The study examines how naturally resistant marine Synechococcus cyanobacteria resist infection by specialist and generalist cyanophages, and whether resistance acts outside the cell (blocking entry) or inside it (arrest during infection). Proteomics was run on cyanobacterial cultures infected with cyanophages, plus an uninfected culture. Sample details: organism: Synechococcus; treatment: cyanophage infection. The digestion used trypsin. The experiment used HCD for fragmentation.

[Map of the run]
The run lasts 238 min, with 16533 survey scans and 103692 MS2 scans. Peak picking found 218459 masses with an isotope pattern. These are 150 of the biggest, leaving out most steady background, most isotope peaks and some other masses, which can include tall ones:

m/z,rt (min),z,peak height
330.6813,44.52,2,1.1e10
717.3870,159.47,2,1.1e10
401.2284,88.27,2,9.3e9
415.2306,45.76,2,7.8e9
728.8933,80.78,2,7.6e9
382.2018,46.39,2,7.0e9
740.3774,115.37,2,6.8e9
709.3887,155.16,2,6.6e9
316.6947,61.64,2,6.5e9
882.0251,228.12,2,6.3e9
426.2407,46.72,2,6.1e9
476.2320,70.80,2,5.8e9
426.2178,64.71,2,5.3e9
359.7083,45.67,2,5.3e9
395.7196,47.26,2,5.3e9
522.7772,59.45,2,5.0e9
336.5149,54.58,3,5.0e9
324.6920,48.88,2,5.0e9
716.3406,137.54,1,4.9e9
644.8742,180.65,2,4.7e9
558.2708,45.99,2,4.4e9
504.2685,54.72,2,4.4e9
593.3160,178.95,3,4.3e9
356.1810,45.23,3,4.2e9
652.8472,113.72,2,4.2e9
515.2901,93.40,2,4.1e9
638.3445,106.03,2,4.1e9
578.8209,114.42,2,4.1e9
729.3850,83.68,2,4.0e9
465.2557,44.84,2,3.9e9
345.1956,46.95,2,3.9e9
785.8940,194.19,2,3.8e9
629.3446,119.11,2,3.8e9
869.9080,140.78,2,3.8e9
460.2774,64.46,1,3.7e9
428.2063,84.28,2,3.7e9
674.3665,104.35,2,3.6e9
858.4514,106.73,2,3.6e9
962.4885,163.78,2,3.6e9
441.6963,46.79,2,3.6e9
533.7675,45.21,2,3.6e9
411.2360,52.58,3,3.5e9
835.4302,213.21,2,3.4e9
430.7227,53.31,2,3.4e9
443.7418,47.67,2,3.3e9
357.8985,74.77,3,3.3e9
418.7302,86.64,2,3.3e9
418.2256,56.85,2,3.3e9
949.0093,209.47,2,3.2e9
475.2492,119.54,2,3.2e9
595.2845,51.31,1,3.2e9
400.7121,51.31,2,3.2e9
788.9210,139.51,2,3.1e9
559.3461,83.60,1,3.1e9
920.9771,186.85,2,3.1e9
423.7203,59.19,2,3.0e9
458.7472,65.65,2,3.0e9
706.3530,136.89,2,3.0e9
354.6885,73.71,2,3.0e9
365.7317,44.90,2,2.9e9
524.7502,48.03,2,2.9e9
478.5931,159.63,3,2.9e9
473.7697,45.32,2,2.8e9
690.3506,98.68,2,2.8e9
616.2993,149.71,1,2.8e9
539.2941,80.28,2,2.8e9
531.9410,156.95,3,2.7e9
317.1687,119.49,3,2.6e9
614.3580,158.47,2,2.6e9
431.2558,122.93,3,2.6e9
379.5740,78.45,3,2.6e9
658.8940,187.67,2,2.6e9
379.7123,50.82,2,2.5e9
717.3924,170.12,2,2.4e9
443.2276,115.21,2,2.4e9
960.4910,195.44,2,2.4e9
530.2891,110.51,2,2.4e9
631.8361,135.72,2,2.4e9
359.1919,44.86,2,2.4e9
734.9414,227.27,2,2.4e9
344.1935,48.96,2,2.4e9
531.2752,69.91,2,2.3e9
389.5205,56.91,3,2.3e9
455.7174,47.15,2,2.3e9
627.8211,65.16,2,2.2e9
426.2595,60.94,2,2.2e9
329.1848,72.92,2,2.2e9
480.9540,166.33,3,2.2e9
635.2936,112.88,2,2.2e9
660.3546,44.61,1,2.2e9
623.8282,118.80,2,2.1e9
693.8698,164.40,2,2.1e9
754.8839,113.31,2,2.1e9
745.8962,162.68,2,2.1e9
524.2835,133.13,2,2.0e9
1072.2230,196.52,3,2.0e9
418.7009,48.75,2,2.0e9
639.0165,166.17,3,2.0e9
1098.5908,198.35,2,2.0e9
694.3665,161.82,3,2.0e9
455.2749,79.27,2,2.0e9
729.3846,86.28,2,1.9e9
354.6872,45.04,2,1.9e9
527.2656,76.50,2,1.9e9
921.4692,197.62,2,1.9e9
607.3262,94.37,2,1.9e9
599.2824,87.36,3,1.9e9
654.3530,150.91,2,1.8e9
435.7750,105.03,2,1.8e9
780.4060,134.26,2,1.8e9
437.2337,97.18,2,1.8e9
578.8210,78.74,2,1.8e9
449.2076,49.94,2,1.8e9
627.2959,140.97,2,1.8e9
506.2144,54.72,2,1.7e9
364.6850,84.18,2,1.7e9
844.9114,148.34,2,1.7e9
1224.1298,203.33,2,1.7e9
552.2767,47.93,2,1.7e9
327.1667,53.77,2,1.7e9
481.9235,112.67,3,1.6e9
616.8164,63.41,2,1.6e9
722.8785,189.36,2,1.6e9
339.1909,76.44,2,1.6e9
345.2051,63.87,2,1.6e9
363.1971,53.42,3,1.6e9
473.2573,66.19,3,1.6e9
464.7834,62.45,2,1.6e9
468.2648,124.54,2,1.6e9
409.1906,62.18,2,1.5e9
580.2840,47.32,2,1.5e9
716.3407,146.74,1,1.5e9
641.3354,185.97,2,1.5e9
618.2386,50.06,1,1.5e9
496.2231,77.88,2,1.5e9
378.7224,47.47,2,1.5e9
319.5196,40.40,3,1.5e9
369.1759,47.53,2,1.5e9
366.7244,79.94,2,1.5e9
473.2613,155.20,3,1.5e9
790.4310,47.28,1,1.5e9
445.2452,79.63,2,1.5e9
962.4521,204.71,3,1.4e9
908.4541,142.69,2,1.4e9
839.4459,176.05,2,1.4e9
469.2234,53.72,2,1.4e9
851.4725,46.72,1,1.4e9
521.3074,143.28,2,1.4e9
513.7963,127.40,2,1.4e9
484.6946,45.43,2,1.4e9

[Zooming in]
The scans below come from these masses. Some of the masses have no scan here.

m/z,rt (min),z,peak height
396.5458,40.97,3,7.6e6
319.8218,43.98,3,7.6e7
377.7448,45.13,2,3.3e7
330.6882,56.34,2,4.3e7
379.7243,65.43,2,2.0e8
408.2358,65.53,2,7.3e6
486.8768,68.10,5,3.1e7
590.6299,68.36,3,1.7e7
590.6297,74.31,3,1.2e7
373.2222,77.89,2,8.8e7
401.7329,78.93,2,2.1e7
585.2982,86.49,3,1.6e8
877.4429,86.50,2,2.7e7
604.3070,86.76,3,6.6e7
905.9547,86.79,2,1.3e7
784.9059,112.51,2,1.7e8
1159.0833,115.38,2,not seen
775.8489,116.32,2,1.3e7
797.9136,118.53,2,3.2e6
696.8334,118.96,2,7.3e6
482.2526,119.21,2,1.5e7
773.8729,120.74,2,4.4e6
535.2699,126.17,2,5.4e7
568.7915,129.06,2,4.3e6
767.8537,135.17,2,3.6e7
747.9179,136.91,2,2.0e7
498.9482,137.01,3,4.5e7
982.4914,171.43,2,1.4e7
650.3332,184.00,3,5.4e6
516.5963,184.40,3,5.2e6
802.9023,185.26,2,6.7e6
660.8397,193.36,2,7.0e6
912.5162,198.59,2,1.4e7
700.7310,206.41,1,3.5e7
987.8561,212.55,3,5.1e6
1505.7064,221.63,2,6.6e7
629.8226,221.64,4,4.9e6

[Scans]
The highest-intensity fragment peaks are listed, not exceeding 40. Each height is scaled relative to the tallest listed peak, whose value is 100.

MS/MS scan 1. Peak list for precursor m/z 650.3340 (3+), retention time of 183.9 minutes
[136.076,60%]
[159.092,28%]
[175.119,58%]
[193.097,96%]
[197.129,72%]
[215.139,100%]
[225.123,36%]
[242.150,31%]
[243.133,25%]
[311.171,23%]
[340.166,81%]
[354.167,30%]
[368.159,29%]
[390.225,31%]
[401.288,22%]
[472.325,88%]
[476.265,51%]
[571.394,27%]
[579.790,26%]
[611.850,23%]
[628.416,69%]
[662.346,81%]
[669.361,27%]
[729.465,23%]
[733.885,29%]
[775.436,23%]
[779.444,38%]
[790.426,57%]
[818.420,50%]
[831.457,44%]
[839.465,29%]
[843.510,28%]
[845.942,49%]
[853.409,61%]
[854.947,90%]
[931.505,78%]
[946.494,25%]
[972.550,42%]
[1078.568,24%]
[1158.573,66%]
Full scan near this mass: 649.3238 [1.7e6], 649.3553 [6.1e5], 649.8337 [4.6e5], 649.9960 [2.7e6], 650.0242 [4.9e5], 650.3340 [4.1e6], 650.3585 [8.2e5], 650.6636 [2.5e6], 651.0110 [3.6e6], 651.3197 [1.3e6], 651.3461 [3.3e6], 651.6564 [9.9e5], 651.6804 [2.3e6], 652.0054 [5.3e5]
Top candidate: LQSIGYQPDGNLWMVAR as its M+1 isotope [90%]
Ions assigned: 136.08 = immonium Y, 159.09 = immonium W, 175.12 = y1, 225.12 = b2-NH3, 242.15 = b2, 311.17 = b3-H2O, 476.27 = y4, 579.79 = y10++, 662.35 = b6, 775.44 = y6, 946.49 = y8, 1158.57 = y10

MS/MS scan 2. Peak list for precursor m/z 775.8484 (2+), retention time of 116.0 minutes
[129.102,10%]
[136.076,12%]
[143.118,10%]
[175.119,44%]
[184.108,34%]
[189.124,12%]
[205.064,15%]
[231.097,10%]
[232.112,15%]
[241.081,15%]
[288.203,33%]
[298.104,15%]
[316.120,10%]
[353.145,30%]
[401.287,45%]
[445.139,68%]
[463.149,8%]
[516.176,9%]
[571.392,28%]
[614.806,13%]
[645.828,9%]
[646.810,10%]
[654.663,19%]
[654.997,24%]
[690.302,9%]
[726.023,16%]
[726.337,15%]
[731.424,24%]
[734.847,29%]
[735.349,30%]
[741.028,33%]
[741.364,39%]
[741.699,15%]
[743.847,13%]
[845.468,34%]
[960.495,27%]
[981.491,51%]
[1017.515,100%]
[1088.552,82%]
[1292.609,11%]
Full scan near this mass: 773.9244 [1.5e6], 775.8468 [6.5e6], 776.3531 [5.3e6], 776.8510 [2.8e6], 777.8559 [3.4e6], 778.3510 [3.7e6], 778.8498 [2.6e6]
Top candidate: EEGM(ox)AGDNC(cam)GLLLR [99%]
Ions assigned: 175.12 = y1, 205.06 = int. GM(ox), 231.10 = a2, 241.08 = b2-H2O, 288.20 = y2, 298.10 = b3-H2O, 401.29 = y3, 445.14 = b4-H2O, 463.15 = b4, 516.18 = b5-H2O, 571.39 = y5, 614.81 = y12-CH4SO++, 646.81 = y12++, 731.42 = y6, 743.85 = precursor-CH4SO++, 845.47 = y7, 960.50 = y8, 1017.52 = y9, 1088.55 = y10, 1292.61 = y12

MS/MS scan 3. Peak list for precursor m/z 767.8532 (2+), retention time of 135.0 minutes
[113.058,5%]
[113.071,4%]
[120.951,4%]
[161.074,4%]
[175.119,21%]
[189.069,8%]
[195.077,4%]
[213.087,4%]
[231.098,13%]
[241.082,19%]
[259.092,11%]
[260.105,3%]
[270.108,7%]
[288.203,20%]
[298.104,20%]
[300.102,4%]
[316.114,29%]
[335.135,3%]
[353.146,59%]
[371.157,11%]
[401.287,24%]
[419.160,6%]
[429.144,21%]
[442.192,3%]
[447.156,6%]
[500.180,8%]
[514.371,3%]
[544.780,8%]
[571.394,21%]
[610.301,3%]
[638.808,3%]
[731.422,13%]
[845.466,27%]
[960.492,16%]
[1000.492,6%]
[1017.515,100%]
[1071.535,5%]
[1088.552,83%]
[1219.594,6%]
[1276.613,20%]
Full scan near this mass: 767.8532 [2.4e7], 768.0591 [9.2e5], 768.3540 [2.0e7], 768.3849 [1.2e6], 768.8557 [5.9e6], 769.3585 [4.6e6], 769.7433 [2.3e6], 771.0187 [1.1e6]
Compared with scan 2, this peptide measures about 15.99 Da lighter. Shared peaks include that scan's y2, y3, y5, y6, y7, y8, y9 and y10. Moved by the same mass, divided by the ion's charge: that scan's b4 to 447.16, y12 to 1276.61, y12++ to 638.81.
Top candidate: EEGMAGDNC(cam)GLLLR [99%]
Ions assigned: 161.07 = int. GM-CO, 175.12 = y1, 189.07 = int. GM, 231.10 = a2, 241.08 = b2-H2O, 259.09 = b2, 260.11 = int. GMA, 288.20 = y2, 298.10 = b3-H2O, 316.11 = b3, 401.29 = y3, 419.16 = a4, 429.14 = b4-H2O, 447.16 = b4, 500.18 = b5-H2O, 514.37 = y4, 544.78 = y10++, 571.39 = y5, 610.30 = y11++, 638.81 = y12++, 731.42 = y6, 845.47 = y7, 960.49 = y8, 1000.49 = y9-NH3, 1017.52 = y9, 1071.54 = y10-NH3, 1088.55 = y10, 1219.59 = y11, 1276.61 = y12

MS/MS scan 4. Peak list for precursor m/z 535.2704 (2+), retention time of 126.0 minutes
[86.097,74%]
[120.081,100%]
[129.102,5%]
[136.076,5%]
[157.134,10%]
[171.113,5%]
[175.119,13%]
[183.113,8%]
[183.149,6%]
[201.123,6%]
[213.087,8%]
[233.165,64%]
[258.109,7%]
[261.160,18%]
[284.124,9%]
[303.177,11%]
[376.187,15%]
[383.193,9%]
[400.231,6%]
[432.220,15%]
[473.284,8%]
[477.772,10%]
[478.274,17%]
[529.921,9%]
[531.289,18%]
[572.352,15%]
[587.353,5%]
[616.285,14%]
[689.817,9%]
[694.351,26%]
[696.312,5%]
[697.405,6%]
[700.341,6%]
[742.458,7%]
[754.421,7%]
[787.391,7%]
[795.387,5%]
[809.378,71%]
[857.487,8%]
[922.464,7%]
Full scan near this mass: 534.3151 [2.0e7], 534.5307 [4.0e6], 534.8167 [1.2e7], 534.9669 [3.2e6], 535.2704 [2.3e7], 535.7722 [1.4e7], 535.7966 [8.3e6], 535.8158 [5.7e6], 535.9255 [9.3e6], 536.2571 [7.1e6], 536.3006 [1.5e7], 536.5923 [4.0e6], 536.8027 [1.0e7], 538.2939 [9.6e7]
Top candidate: FLDYVEAGR [99%]
Ions assigned: 86.10 = immonium L/I, 120.08 = immonium F, 136.08 = immonium Y, 175.12 = y1, 233.17 = a2, 258.11 = int. EAG, 261.16 = b2, 303.18 = y3, 376.19 = b3, 432.22 = y4, 531.29 = y5, 694.35 = y6, 809.38 = y7, 922.46 = y8
Likely interfering peptide: LPDAVVGQLR/2 at m/z 534.32, with 473.28 = y4, 572.35 = y5, 742.46 = y7, 857.49 = y8

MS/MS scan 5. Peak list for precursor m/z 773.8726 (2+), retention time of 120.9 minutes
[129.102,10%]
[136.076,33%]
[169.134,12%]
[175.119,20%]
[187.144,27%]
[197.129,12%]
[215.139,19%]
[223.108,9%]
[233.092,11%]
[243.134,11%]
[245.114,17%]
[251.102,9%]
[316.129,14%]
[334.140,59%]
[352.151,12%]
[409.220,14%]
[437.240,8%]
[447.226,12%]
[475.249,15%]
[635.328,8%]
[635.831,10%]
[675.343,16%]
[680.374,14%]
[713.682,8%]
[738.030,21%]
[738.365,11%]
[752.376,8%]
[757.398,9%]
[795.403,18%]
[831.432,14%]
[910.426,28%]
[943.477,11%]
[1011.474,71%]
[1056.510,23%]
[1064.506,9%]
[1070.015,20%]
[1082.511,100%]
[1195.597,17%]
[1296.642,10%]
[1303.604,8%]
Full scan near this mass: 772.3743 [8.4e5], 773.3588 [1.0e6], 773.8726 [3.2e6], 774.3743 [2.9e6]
Top candidate: YSTIATDDSAIYAR [99%]
Ions assigned: 136.08 = immonium Y, 175.12 = y1, 187.14 = int. TI-CO, 197.13 = int. TI-H2O, 215.14 = int. TI, 223.11 = a2, 233.09 = b2-H2O, 251.10 = b2, 334.14 = b3-H2O, 352.15 = b3, 409.22 = y3, 447.23 = b4-H2O, 680.37 = y6, 795.40 = y7, 910.43 = y8, 1011.47 = y9, 1064.51 = y10-H2O, 1082.51 = y10, 1195.60 = y11, 1296.64 = y12

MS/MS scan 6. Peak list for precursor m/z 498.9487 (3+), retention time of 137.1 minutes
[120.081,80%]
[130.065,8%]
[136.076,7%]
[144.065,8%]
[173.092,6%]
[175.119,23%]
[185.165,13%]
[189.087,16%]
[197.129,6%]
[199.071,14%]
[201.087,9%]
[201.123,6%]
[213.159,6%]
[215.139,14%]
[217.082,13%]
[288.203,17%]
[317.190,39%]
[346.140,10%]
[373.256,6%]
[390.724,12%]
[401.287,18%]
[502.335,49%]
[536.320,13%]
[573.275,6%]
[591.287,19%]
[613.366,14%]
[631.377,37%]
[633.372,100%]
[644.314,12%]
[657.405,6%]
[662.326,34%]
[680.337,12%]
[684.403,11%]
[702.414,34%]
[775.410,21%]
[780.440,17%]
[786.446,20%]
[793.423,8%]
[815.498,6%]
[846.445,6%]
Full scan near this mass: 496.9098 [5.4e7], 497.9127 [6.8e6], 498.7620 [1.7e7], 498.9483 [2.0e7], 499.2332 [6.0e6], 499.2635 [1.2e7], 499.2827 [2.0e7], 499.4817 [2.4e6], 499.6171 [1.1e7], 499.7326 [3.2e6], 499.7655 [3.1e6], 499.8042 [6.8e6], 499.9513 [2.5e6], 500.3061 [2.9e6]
Top candidate: EIQHTALAETLLR [99%]
Ions assigned: 173.09 = int. TA, 175.12 = y1, 201.09 = int. AE, 215.14 = a2, 288.20 = y2, 401.29 = y3, 502.34 = y4, 591.29 = b5-H2O, 613.37 = y5-H2O, 631.38 = y5, 662.33 = b6-H2O, 680.34 = b6, 684.40 = y6-H2O, 702.41 = y6, 775.41 = b7-H2O, 793.42 = b7, 815.50 = y7, 846.45 = b8-H2O
Likely interfering peptide: DTFPYVVR/2 at m/z 498.76, with 217.08 = b2, 373.26 = y3, 536.32 = y4, 633.37 = y5, 780.44 = y6

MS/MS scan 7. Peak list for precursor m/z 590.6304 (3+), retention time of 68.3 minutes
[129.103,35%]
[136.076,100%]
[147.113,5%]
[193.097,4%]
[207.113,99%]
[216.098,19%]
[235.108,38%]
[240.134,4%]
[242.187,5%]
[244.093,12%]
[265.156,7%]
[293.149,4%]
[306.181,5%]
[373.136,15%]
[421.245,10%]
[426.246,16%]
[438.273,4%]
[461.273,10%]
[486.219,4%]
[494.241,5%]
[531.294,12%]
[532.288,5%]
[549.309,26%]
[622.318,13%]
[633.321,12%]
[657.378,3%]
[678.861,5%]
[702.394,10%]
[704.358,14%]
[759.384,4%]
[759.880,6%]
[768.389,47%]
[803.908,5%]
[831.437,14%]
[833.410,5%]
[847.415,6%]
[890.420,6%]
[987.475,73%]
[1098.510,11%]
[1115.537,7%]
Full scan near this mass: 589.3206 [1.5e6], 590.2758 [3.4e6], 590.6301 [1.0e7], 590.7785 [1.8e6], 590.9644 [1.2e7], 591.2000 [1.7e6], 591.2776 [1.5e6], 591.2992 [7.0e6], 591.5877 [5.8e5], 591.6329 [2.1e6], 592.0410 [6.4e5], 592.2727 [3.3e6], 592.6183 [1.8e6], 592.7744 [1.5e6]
Top candidate: no reliable match

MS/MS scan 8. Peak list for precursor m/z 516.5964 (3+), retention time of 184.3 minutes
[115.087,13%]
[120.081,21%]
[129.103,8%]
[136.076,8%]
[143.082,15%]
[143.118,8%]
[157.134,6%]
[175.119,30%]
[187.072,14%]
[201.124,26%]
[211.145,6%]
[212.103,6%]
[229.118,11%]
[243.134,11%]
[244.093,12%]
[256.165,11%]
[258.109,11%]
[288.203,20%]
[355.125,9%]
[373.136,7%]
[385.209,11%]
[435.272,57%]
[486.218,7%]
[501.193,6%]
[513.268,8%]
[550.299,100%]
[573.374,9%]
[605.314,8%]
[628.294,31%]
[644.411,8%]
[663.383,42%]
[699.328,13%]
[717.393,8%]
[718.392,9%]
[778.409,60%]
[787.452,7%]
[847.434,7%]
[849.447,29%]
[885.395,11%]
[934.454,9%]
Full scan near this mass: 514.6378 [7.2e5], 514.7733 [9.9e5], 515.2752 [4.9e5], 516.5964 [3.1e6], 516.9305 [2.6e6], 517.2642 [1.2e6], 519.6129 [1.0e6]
Top candidate: AALEQDAADLDFLR [99%]
Ions assigned: 115.09 = a2, 120.08 = immonium F, 143.08 = b2, 175.12 = y1, 187.07 = int. DA, 201.12 = int. DL-CO, 229.12 = int. DL, 243.13 = int. LE, 244.09 = int. QD, 256.17 = b3, 258.11 = int. EQ, 288.20 = y2, 355.13 = int. EQD-H2O, 373.14 = int. EQD, 385.21 = b4, 435.27 = y3, 486.22 = int. LEQD, 513.27 = b5, 550.30 = y4, 628.29 = b6, 663.38 = y5, 699.33 = b7, 778.41 = y6, 849.45 = y7, 885.40 = b9

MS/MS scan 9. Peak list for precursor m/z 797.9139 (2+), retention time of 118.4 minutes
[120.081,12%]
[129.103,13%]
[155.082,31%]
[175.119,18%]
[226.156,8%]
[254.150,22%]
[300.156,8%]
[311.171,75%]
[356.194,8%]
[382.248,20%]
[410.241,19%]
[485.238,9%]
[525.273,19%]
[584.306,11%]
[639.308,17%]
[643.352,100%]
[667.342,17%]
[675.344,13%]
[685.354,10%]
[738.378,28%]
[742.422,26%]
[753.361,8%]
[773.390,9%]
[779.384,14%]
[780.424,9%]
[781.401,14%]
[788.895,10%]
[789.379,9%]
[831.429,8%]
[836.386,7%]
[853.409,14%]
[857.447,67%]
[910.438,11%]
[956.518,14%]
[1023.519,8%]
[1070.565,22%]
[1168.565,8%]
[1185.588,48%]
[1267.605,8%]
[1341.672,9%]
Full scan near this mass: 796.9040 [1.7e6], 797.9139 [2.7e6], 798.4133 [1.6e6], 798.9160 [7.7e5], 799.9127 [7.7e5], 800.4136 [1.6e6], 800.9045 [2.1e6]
Top candidate: (+26)-AGVGVDNVDVPAATQR [90%]
Ions assigned: 155.08 = b2, 175.12 = y1, 226.16 = a3, 254.15 = b3, 311.17 = b4, 382.25 = a5, 410.24 = b5, 639.31 = b7, 643.35 = y6, 738.38 = b8, 742.42 = y7, 836.39 = b9-NH3, 853.41 = b9, 857.45 = y8, 956.52 = y9, 1070.57 = y10, 1168.57 = y11-NH3, 1185.59 = y11, 1341.67 = y13

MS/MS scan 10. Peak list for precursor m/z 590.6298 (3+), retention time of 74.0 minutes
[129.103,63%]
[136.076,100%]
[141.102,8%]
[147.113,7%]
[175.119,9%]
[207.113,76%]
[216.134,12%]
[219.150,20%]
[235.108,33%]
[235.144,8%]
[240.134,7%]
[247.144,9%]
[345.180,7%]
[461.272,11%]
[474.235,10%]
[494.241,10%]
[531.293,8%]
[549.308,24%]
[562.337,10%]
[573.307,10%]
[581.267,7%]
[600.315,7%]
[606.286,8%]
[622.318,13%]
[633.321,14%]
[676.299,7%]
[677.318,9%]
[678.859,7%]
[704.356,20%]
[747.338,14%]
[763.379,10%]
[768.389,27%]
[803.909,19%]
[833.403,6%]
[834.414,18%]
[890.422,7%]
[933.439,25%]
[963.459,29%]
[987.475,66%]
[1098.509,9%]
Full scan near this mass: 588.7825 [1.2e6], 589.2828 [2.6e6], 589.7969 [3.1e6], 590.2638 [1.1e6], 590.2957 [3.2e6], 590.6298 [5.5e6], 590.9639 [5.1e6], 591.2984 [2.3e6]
Top candidate: not identified

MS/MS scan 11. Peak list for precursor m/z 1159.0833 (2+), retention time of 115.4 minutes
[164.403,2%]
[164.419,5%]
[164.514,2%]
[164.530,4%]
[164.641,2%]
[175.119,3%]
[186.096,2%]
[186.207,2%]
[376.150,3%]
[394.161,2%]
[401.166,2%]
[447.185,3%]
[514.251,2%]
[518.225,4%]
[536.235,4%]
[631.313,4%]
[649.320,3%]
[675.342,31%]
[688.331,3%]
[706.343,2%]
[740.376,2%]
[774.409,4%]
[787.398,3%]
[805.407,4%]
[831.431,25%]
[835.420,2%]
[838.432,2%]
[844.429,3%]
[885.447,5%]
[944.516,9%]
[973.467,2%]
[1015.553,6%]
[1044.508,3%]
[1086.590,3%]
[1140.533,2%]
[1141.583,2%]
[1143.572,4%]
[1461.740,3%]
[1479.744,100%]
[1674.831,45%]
Top candidate: no confident match

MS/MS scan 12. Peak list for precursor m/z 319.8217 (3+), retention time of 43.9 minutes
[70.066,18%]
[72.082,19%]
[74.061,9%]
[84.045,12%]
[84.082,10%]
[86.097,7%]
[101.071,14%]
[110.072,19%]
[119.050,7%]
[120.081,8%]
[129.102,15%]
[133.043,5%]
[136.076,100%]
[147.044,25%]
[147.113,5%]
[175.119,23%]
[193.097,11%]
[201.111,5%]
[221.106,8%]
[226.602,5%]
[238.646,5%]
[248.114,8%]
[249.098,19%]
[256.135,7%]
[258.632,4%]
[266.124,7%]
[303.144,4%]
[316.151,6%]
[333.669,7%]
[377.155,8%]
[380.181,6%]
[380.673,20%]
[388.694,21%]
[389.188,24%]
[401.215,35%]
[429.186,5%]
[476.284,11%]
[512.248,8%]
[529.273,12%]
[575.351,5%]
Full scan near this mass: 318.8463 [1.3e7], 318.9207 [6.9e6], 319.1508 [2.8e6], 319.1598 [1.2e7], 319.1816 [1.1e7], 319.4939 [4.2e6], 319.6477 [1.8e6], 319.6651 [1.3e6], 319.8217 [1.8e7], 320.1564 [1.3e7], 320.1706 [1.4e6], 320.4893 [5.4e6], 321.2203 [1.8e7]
Top candidate: YQHQPER [90%]
Ions assigned: 70.07 = immonium P, 84.05 = immonium E-H2O, 101.07 = immonium Q, 110.07 = immonium H, 136.08 = immonium Y, 175.12 = y1, 201.11 = y3++, 256.14 = y4-H2O++, 266.12 = int. QH, 333.67 = y5++, 388.69 = y6-H2O++, 389.19 = y6-NH3++, 401.22 = y3, 429.19 = b3, 512.25 = y4-NH3, 529.27 = y4

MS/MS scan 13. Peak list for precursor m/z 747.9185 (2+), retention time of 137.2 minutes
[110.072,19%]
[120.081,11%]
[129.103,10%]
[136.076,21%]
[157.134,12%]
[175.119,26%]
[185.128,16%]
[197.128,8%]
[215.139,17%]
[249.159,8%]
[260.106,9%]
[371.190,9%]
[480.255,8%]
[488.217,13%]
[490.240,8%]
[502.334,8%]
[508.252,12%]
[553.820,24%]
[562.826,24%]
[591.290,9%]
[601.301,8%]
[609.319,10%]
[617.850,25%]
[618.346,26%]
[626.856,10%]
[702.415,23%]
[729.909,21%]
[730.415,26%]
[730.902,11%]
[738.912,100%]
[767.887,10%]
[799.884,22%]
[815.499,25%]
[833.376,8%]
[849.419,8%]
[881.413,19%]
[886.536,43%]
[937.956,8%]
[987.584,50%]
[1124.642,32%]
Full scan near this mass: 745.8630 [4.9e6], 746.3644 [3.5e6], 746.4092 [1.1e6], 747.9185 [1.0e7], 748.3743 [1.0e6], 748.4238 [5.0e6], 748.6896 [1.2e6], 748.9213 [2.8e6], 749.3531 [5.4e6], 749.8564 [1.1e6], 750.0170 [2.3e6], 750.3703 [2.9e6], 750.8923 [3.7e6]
The same neutral mass as scan 6, at another charge and at about the same time. The peaks in common include that scan's y1, y4, y6 and y7.
Top candidate: EIQHTALAETLLR [99%]
Ions assigned: 110.07 = immonium H, 157.13 = int. AL-CO, 175.12 = y1, 185.13 = int. AL, 215.14 = a2, 371.19 = b3, 480.26 = a4, 490.24 = b4-H2O, 502.33 = y4, 508.25 = b4, 553.82 = y10-H2O++, 562.83 = y10++, 591.29 = b5-H2O, 617.85 = y11-H2O++, 618.35 = y11-NH3++, 626.86 = y11++, 702.42 = y6, 738.91 = precursor-H2O++, 815.50 = y7, 886.54 = y8, 987.58 = y9, 1124.64 = y10

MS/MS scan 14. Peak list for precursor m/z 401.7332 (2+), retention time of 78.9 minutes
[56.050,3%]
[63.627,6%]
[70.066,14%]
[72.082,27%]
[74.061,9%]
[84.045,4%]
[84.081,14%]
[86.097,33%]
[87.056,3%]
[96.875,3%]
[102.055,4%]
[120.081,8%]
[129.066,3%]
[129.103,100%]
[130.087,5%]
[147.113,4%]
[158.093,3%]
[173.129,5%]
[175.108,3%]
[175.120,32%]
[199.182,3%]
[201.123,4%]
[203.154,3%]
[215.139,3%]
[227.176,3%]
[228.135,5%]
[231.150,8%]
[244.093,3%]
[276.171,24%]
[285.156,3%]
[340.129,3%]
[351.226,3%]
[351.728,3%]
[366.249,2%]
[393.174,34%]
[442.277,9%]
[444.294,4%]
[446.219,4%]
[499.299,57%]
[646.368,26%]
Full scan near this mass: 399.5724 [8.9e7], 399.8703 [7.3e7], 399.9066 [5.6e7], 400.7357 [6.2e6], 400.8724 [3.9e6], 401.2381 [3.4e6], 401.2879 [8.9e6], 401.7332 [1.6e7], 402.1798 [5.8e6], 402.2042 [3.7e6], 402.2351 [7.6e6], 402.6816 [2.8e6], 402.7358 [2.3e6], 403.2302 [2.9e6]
Top candidate: (cam)-VFGPVAR [85%]
Ions assigned: 70.07 = immonium P, 72.08 = immonium V, 120.08 = immonium F, 129.10 = a1, 158.09 = y1-NH3, 175.12 = y1, 276.17 = a2, 442.28 = y4, 499.30 = y5, 646.37 = y6

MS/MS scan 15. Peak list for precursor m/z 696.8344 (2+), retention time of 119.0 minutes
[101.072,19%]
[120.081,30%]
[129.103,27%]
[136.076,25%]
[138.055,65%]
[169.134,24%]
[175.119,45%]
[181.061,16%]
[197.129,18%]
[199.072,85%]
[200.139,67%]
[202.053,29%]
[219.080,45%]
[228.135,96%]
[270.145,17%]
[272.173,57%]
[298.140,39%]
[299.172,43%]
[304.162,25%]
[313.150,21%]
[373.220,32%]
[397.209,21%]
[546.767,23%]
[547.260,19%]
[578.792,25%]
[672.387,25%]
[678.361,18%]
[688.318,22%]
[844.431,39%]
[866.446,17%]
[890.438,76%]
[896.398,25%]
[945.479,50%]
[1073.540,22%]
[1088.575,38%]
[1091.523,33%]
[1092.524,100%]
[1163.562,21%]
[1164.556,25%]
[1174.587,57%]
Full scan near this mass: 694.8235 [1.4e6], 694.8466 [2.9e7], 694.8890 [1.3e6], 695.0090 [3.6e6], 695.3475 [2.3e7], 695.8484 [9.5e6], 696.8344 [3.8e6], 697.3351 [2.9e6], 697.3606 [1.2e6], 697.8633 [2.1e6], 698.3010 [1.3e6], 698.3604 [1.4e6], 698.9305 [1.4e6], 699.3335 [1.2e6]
Top candidate: AM(ox)TQTGDWLTPR [99%]
Ions assigned: 101.07 = immonium Q, 175.12 = y1, 219.08 = b2, 272.17 = y2, 373.22 = y3, 578.79 = y10-H2O++, 672.39 = y5, 688.32 = precursor-NH3++, 844.43 = y7, 945.48 = y8, 1073.54 = y9, 1174.59 = y10

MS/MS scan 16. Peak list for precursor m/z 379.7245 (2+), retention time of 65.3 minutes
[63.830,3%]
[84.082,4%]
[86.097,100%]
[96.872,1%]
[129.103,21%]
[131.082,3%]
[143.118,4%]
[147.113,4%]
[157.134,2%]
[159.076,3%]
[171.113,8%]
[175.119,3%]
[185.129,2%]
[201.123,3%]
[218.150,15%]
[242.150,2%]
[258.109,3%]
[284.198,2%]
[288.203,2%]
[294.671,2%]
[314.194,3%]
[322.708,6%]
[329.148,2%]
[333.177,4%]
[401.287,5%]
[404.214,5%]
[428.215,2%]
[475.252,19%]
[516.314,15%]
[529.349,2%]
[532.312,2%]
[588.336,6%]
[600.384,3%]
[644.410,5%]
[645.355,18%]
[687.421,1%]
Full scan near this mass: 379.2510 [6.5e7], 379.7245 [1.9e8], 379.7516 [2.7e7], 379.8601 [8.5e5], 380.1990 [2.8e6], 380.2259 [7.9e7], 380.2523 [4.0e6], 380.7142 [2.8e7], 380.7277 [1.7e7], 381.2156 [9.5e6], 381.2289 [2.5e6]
Top candidate: LGIAADAK [99%]
Ions assigned: 84.08 = immonium K-NH3, 86.10 = immonium L/I, 129.10 = y1-H2O, 143.12 = a2, 147.11 = y1, 157.13 = int. IA-CO, 171.11 = b2, 185.13 = int. IA, 201.12 = y2-NH3, 218.15 = y2, 242.15 = int. GIA, 258.11 = int. AAD, 284.20 = b3, 294.67 = y6++, 329.15 = int. AADA, 333.18 = y3, 404.21 = y4, 475.25 = y5, 588.34 = y6, 645.36 = y7

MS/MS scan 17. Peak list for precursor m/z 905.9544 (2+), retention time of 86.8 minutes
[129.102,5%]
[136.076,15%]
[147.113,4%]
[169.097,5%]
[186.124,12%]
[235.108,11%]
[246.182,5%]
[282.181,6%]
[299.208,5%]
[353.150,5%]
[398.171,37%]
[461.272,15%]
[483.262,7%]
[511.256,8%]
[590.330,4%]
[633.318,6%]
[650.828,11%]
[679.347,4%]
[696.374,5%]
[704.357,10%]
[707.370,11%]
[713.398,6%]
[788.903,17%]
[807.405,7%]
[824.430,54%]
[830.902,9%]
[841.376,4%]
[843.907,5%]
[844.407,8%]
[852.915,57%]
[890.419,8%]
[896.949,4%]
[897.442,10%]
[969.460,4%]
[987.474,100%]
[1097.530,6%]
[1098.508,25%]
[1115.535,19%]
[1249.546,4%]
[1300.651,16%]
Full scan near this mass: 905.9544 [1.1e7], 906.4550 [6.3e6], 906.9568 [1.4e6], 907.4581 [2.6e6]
Top candidate: YAYLK(cam)QPGEAGDSQVK [90%]
Ions assigned: 129.10 = y1-H2O, 136.08 = immonium Y, 147.11 = y1, 235.11 = b2, 246.18 = y2, 299.21 = int. LK(cam), 398.17 = b3, 461.27 = y4, 483.26 = a4, 511.26 = b4, 590.33 = int. YLK(cam)Q, 633.32 = y6, 650.83 = y12++, 679.35 = b5-NH3, 696.37 = b5, 704.36 = y7, 707.37 = y13++, 788.90 = y14++, 807.41 = b6-NH3, 824.43 = b6, 890.42 = y9, 896.95 = precursor-H2O++, 897.44 = precursor-NH3++, 969.46 = y10-H2O, 987.47 = y10, 1097.53 = y11-H2O, 1098.51 = y11-NH3, 1115.54 = y11, 1300.65 = y12

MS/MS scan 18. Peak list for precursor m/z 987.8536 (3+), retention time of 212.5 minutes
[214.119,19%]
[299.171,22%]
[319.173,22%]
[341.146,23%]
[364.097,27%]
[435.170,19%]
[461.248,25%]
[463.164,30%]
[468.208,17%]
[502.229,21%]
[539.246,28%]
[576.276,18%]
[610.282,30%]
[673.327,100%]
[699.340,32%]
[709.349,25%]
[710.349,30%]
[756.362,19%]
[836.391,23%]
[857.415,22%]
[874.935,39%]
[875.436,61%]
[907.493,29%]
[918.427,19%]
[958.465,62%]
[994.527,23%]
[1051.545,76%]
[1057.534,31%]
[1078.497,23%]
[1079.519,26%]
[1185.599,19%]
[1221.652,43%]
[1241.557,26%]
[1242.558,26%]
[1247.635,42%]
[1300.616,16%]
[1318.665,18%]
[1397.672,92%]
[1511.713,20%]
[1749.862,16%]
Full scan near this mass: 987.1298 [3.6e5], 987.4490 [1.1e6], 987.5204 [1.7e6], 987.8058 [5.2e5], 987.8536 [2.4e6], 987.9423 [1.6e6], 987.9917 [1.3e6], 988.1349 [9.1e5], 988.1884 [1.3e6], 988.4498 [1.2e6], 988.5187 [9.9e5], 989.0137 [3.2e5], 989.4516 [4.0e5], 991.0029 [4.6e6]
Top candidate: QAVADAAVEQIKDGMVLGLGSGSTAALM(ox)IK as its M+1 isotope [55%]; or QAVADAAVEQ(deam)IKDGMVLGLGSGSTAALM(ox)IK [5%]
Ions assigned for the leading candidate: 299.17 = b3, 468.21 = b5-NH3, 539.25 = b6-NH3, 610.28 = b7-NH3, 709.35 = b8-NH3, 710.35 = b8-NH3 isotope, 907.49 = y9, 994.53 = y10, 1051.55 = y11, 1185.60 = b25++, 1221.65 = y13

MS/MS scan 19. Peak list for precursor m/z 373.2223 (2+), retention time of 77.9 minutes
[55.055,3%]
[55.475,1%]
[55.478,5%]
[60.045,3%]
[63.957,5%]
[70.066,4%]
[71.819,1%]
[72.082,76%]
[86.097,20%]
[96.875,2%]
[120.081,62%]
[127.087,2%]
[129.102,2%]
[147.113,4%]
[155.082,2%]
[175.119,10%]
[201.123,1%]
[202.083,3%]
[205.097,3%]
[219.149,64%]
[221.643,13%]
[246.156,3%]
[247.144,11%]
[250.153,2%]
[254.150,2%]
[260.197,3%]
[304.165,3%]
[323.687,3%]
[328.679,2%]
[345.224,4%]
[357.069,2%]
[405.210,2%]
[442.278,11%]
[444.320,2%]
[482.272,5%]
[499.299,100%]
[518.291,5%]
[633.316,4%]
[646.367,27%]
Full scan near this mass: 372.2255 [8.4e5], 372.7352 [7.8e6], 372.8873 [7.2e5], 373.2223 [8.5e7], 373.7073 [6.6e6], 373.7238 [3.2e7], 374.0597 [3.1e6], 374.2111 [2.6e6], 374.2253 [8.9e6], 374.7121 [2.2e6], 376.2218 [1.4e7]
Compared with scan 14, this peptide measures about 57.02 Da lighter. Recurring here: that scan's y1, y4, y5 and y6.
Top candidate: VFGPVAR [99%]
Ions assigned: 70.07 = immonium P, 72.08 = immonium V, 120.08 = immonium F, 127.09 = int. GP-CO, 155.08 = int. GP, 175.12 = y1, 205.10 = int. FG, 219.15 = a2, 221.64 = y4++, 246.16 = y2, 247.14 = b2, 250.15 = y5++, 254.15 = int. GPV, 304.17 = b3, 323.69 = y6++, 345.22 = y3, 442.28 = y4, 482.27 = b5-H2O, 499.30 = y5, 646.37 = y6

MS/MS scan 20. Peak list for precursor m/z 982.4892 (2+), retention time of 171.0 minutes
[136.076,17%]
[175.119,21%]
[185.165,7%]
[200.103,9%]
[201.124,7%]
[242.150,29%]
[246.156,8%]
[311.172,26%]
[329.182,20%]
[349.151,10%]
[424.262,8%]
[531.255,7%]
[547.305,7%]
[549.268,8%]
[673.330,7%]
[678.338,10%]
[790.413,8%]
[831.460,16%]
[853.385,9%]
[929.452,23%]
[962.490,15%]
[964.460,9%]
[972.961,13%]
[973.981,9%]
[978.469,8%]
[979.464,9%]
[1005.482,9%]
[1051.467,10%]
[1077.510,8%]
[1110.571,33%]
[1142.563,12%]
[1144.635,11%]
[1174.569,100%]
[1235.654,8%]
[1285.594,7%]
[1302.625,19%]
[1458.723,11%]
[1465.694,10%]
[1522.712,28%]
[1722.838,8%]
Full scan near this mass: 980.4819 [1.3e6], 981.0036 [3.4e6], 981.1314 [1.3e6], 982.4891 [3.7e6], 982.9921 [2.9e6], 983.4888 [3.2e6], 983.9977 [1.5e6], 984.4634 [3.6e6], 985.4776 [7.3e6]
Top candidate: LQSIGYQPDGNLWM(ox)VAR [99%]
Ions assigned: 136.08 = immonium Y, 175.12 = y1, 201.12 = int. SI, 242.15 = b2, 246.16 = y2, 311.17 = b3-H2O, 329.18 = b3, 349.15 = int. GYQ, 678.34 = y5, 790.41 = b7, 962.49 = y8, 973.98 = precursor-NH3++, 1077.51 = y9, 1110.57 = y10-CH4SO, 1174.57 = y10, 1285.59 = y11-NH3, 1302.63 = y11, 1458.72 = y13-CH4SO, 1465.69 = y12, 1522.71 = y13, 1722.84 = y15

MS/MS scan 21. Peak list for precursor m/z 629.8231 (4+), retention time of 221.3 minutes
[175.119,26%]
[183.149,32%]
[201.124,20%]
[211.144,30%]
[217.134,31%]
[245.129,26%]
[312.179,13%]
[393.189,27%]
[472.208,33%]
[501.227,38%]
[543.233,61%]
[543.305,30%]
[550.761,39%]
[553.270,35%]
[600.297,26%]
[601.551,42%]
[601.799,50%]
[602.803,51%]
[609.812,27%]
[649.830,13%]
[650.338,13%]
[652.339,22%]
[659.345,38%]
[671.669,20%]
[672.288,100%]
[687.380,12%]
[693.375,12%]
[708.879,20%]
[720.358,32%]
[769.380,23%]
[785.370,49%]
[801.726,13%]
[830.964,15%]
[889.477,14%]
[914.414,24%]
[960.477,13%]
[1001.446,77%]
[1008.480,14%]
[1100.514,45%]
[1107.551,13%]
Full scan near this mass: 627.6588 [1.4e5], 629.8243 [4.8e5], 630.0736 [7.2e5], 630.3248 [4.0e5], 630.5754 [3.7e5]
Top candidate: LPFFGEK(cam)DLNVVVSELEAC(cam)HR [45%]; or LPFFGEKD(cam)LNVVVSELEAC(cam)HR [10%]; or LPFFGE(cam)KDLNVVVSELEAC(cam)HR [10%]
Ions assigned for the leading candidate: 175.12 = y1, 183.15 = a2, 211.14 = b2, 217.13 = int. PF-CO, 245.13 = int. PF, 312.18 = y2, 393.19 = y6++, 472.21 = y3, 501.23 = y8++, 550.76 = y9++, 600.30 = y10++, 601.55 = y20++++, 601.80 = y20++++ isotope, 609.81 = b10++, 649.83 = y11++, 650.34 = b11-H2O++, 659.35 = b11++, 672.29 = y5, 708.88 = b12++, 720.36 = y18+++, 769.38 = y19+++, 785.37 = y6, 801.73 = y20+++, 914.41 = y7, 1001.45 = y8, 1100.51 = y9

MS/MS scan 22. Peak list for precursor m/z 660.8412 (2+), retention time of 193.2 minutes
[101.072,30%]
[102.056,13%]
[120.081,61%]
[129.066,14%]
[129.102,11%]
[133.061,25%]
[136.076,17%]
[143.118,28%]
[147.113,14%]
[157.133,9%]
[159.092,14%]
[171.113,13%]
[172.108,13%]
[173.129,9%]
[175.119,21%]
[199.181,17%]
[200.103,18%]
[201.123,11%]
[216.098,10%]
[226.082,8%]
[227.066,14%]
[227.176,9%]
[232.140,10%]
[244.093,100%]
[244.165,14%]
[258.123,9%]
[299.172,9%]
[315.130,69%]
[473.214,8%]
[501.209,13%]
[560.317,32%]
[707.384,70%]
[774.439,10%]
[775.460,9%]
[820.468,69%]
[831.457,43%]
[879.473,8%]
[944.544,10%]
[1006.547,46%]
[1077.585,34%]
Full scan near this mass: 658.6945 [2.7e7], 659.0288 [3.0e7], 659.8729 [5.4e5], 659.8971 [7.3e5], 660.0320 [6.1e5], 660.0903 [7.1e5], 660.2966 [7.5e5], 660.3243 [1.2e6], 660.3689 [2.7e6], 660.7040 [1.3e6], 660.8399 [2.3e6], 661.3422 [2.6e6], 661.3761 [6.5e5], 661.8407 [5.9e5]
Top candidate: DQAWLFSQLGR [99%]
Ions assigned: 101.07 = immonium Q, 120.08 = immonium F, 143.12 = int. LG-CO, 159.09 = immonium W, 171.11 = int. LG, 172.11 = int. QA-CO, 175.12 = y1, 200.10 = int. QA, 216.10 = a2, 226.08 = b2-H2O, 227.07 = b2-NH3, 232.14 = y2, 244.09 = b2, 258.12 = int. AW, 299.17 = int. QLG, 315.13 = b3, 473.21 = a4, 501.21 = b4, 560.32 = y5, 707.38 = y6, 820.47 = y7, 1006.55 = y8, 1077.59 = y9

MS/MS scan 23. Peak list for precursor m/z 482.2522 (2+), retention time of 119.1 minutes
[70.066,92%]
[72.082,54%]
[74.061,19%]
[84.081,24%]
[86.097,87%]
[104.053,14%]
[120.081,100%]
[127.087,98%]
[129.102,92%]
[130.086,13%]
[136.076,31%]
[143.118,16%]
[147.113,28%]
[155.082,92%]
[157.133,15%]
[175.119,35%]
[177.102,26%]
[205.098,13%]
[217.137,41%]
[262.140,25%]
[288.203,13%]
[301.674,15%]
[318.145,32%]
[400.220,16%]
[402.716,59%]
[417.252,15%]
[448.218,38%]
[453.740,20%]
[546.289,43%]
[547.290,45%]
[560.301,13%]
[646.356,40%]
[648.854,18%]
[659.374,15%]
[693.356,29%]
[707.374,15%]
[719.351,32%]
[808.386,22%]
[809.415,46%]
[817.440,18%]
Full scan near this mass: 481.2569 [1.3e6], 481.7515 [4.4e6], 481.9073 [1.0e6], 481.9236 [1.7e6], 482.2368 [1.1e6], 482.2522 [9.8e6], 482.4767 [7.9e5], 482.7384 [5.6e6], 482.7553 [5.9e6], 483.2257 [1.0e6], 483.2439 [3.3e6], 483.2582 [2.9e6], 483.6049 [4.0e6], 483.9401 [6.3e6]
Top candidate: GPYVVWDK [99%]
Ions assigned: 70.07 = immonium P, 72.08 = immonium V, 84.08 = immonium K-NH3, 127.09 = a2, 129.10 = y1-H2O, 130.09 = y1-NH3, 136.08 = immonium Y, 147.11 = y1, 155.08 = b2, 262.14 = y2, 318.15 = b3, 448.22 = y3, 453.74 = y7++, 547.29 = y4, 646.36 = y5, 809.42 = y6

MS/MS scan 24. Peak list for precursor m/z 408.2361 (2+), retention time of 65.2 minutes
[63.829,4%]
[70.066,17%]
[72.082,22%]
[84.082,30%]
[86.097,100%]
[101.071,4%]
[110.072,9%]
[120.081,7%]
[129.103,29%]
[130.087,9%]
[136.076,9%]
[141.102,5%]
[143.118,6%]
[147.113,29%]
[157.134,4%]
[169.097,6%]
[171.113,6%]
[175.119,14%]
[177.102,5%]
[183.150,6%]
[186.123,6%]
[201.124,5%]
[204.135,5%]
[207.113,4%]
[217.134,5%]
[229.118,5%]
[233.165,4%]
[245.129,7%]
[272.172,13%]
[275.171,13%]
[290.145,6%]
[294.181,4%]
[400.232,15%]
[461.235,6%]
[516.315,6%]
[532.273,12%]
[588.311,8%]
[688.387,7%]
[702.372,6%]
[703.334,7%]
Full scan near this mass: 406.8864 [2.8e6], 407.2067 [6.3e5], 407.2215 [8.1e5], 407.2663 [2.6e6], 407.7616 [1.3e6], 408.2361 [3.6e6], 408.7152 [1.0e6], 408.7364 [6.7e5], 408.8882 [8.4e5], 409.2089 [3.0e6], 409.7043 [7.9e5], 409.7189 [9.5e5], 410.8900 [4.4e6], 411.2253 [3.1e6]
Top candidate: LGIAAD(cam)AK [30%]; or LGIAADAK(cam) [10%]
Ions assigned for the leading candidate: 84.08 = immonium K-NH3, 86.10 = immonium L/I, 129.10 = y1-H2O, 130.09 = y1-NH3, 143.12 = a2, 147.11 = y1, 171.11 = b2, 201.12 = y2-NH3, 461.24 = y4, 532.27 = y5, 702.37 = y7

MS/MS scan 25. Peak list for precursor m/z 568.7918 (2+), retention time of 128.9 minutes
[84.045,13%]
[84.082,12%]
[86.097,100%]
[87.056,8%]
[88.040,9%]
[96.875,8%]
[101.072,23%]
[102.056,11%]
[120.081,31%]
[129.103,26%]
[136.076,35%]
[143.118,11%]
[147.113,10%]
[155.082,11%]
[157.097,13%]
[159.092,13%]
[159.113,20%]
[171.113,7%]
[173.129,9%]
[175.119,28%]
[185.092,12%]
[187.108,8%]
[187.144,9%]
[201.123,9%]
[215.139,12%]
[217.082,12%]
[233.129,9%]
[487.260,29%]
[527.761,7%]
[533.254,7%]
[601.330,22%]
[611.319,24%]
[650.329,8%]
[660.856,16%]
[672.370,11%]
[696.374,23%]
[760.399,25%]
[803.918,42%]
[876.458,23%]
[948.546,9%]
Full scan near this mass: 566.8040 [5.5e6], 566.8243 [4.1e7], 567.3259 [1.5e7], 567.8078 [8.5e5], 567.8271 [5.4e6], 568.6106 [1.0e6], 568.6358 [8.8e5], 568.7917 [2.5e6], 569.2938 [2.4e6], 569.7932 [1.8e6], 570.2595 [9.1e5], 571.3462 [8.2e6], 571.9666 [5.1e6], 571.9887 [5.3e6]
Top candidate: YPGFAPESIR [99%]
Ions assigned: 84.05 = immonium E-H2O, 86.10 = immonium L/I, 102.06 = immonium E, 120.08 = immonium F, 136.08 = immonium Y, 155.08 = int. PG, 173.13 = int. SI-CO, 175.12 = y1, 201.12 = int. SI, 217.08 = int. ES, 233.13 = a2, 487.26 = y9++, 601.33 = y5, 672.37 = y6, 876.46 = y8

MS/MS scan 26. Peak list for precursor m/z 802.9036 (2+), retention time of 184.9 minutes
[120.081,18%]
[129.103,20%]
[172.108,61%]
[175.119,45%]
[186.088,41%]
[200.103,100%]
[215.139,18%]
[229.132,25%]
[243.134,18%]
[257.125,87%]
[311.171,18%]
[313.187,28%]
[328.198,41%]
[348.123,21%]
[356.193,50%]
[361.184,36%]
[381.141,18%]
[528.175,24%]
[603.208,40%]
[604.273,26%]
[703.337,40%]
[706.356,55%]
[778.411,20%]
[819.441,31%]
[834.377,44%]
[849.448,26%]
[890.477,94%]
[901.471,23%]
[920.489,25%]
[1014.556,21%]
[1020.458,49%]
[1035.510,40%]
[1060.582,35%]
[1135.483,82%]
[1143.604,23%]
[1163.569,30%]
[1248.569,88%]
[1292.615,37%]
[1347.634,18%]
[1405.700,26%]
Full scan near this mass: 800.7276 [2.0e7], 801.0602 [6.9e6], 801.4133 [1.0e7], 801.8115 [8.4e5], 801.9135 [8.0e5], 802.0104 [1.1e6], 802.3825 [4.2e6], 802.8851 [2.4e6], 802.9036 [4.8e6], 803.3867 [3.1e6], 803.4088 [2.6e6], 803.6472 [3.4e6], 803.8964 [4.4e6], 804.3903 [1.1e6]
Compared with scan 8, the neutral mass is about 57.03 Da heavier. Shared peaks include that scan's y1, y6 and y7. Moved by the same mass: that scan's b2 to 200.10, b3 to 313.19.
Top candidate: (cam)-AALEQDAADLDFLR [65%]
Ions assigned: 120.08 = immonium F, 172.11 = a2, 175.12 = y1, 200.10 = b2, 313.19 = b3, 778.41 = y6, 849.45 = y7, 920.49 = y8, 1035.51 = y9, 1163.57 = y10, 1292.62 = y11, 1405.70 = y12

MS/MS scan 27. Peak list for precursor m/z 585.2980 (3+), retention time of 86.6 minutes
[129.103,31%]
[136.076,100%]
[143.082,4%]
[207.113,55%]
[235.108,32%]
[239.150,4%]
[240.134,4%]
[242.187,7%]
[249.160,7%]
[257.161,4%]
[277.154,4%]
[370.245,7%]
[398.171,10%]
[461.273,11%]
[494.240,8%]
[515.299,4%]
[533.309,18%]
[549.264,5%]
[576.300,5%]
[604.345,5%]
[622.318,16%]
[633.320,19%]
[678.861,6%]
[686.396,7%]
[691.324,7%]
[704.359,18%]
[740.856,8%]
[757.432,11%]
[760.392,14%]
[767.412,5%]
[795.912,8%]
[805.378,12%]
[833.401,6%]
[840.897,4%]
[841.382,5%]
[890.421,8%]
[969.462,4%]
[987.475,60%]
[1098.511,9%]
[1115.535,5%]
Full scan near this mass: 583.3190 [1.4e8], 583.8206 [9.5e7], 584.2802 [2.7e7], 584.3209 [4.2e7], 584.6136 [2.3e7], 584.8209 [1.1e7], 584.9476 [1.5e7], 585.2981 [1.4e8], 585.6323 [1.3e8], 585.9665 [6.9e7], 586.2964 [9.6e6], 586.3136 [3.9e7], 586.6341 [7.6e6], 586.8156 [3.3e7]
Against scan 17, the neutral mass is about 57.02 Da lighter. Shared peaks include scan 17's b2, b3, y4, y6, y7, y9, y10 and y11. Moved by the same mass, divided by the ion's charge: scan 17's b6 to 767.41, y12++ to 622.32, y13++ to 678.86, y14++ to 760.39.
Top candidate: YAYLKQPGEAGDSQVK [99%]
Ions assigned: 129.10 = y1-H2O, 136.08 = immonium Y, 207.11 = a2, 235.11 = b2, 242.19 = int. LK, 249.16 = int. YL-CO, 257.16 = int. KQ, 277.15 = int. YL, 370.25 = int. LKQ, 398.17 = b3, 461.27 = y4, 494.24 = y10++, 533.31 = int. YLKQ, 549.26 = y11-H2O++, 576.30 = y5, 622.32 = y12++, 633.32 = y6, 678.86 = y13++, 704.36 = y7, 760.39 = y14++, 767.41 = b6, 795.91 = y15++, 833.40 = y8, 890.42 = y9, 969.46 = y10-H2O, 987.48 = y10, 1098.51 = y11-NH3, 1115.54 = y11

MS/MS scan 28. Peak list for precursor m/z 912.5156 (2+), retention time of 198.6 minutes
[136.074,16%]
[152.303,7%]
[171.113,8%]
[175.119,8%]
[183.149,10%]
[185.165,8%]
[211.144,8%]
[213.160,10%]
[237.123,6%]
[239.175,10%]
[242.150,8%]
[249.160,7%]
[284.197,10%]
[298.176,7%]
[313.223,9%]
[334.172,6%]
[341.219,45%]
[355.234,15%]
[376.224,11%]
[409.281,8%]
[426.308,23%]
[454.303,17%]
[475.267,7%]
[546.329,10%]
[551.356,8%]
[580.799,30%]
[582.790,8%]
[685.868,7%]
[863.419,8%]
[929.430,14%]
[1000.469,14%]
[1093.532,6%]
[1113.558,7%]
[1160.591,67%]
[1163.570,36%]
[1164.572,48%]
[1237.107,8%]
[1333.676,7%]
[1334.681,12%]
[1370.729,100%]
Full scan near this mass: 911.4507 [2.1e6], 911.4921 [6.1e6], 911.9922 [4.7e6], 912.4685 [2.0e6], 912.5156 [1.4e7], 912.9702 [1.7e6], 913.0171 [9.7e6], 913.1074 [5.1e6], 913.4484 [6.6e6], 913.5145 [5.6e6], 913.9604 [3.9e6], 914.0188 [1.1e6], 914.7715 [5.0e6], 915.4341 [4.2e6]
Top candidate: AVLGLPIPSITTADAAASR [99%]
Ions assigned: 171.11 = b2, 175.12 = y1, 183.15 = int. LP-CO, 185.17 = int. VL-CO, 211.14 = int. LP, 213.16 = int. VL, 284.20 = b3, 298.18 = int. IPS, 313.22 = a4, 341.22 = b4, 426.31 = a5, 454.30 = b5, 475.27 = y5, 551.36 = b6, 580.80 = y12++, 685.87 = y14++, 863.42 = y9, 1160.59 = y12, 1370.73 = y14

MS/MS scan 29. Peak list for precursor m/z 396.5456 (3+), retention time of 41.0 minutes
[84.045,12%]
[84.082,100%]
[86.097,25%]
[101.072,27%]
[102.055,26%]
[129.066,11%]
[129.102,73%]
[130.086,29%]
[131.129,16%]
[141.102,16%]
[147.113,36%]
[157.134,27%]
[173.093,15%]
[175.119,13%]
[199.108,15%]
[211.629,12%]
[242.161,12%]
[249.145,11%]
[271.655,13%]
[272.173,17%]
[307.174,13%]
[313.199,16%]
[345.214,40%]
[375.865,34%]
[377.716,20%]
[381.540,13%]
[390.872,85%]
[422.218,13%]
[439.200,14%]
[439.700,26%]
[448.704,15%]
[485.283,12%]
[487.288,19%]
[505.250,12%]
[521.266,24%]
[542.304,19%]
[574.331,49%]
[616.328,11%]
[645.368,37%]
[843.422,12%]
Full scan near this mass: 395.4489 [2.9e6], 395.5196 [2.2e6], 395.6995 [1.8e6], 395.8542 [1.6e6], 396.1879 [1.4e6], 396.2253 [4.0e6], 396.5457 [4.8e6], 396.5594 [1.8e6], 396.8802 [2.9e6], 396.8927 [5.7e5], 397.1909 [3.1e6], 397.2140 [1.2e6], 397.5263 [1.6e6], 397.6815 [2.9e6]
Top candidate: KEEK(cam)EAAPTK [20%]; or K(cam)EEKEAAPTK [5%]; or KE(cam)EKEAAPTK [5%]
Ions assigned for the leading candidate: 84.05 = immonium E-H2O, 84.08 = immonium K-NH3, 102.06 = immonium E, 129.10 = y1-H2O, 130.09 = y1-NH3, 147.11 = y1, 345.21 = y3, 390.87 = precursor-NH3+++, 422.22 = b7++, 487.29 = y5, 521.27 = b9++, 616.33 = y6, 843.42 = b7

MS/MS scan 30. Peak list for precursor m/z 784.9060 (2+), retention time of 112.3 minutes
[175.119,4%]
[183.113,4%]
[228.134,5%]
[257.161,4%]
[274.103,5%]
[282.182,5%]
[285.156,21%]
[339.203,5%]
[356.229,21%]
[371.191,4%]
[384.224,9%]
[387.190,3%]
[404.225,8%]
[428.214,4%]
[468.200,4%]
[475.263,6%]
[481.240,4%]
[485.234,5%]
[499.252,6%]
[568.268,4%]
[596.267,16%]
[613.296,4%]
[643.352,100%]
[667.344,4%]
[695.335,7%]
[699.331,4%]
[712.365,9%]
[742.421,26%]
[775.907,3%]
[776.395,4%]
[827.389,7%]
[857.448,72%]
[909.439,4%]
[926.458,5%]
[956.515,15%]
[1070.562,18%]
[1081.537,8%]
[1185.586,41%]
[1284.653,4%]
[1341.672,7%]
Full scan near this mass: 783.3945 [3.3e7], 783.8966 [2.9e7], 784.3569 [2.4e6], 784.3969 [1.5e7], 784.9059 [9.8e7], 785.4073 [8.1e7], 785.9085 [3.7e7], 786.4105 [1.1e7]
Against scan 9, the neutral mass is about 26.02 Da lighter. Shared peaks include scan 9's y1, y6, y7, y8, y9, y10, y11 and y13. Moved by the same mass: that scan's b3 to 228.13, b4 to 285.16, b5 to 384.22, b7 to 613.30, b8 to 712.37.
Top candidate: AGVGVDNVDVPAATQR [99%]
Ions assigned: 175.12 = y1, 228.13 = b3, 257.16 = a4, 285.16 = b4, 339.20 = int. VPAA, 356.23 = a5, 371.19 = int. VGVD, 384.22 = b5, 404.23 = y3, 428.21 = int. VDNV, 475.26 = y4, 481.24 = b6-H2O, 499.25 = b6, 596.27 = b7-NH3, 613.30 = b7, 643.35 = y6, 695.34 = b8-NH3, 712.37 = b8, 742.42 = y7, 775.91 = precursor-H2O++, 776.40 = precursor-NH3++, 827.39 = b9, 857.45 = y8, 909.44 = b10-NH3, 926.46 = b10, 956.52 = y9, 1070.56 = y10, 1185.59 = y11, 1284.65 = y12, 1341.67 = y13

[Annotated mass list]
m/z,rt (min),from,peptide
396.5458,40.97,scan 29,KEEK(cam)EAAPTK (only a guess)
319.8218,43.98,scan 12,YQHQPER
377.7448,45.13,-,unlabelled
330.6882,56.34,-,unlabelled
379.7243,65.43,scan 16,LGIAADAK
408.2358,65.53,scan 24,LGIAAD(cam)AK (only a guess)
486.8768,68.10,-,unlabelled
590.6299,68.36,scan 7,unlabelled
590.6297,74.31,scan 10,unlabelled
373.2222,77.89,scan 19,VFGPVAR
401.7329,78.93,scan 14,(cam)-VFGPVAR
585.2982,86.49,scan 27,YAYLKQPGEAGDSQVK
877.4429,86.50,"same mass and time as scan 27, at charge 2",YAYLKQPGEAGDSQVK
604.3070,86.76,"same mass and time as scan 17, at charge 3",YAYLK(cam)QPGEAGDSQVK
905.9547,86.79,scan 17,YAYLK(cam)QPGEAGDSQVK
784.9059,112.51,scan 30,AGVGVDNVDVPAATQR
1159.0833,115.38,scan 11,unlabelled
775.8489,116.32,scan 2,EEGM(ox)AGDNC(cam)GLLLR
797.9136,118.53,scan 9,(+26)-AGVGVDNVDVPAATQR
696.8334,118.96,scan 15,AM(ox)TQTGDWLTPR
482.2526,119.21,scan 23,GPYVVWDK
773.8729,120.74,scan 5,YSTIATDDSAIYAR
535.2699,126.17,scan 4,FLDYVEAGR
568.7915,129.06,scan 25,YPGFAPESIR
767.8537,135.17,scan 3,EEGMAGDNC(cam)GLLLR
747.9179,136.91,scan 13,EIQHTALAETLLR
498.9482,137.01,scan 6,EIQHTALAETLLR
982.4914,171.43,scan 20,LQSIGYQPDGNLWM(ox)VAR
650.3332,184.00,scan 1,LQSIGYQPDGNLWMVAR as its M+1 isotope
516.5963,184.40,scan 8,AALEQDAADLDFLR
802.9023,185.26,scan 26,(cam)-AALEQDAADLDFLR (uncertain)
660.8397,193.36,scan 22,DQAWLFSQLGR
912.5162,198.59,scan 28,AVLGLPIPSITTADAAASR
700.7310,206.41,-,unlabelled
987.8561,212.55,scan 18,QAVADAAVEQIKDGMVLGLGSGSTAALM(ox)IK as its M+1 isotope (uncertain)
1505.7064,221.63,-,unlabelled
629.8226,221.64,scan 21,LPFFGEK(cam)DLNVVVSELEAC(cam)HR (only a guess)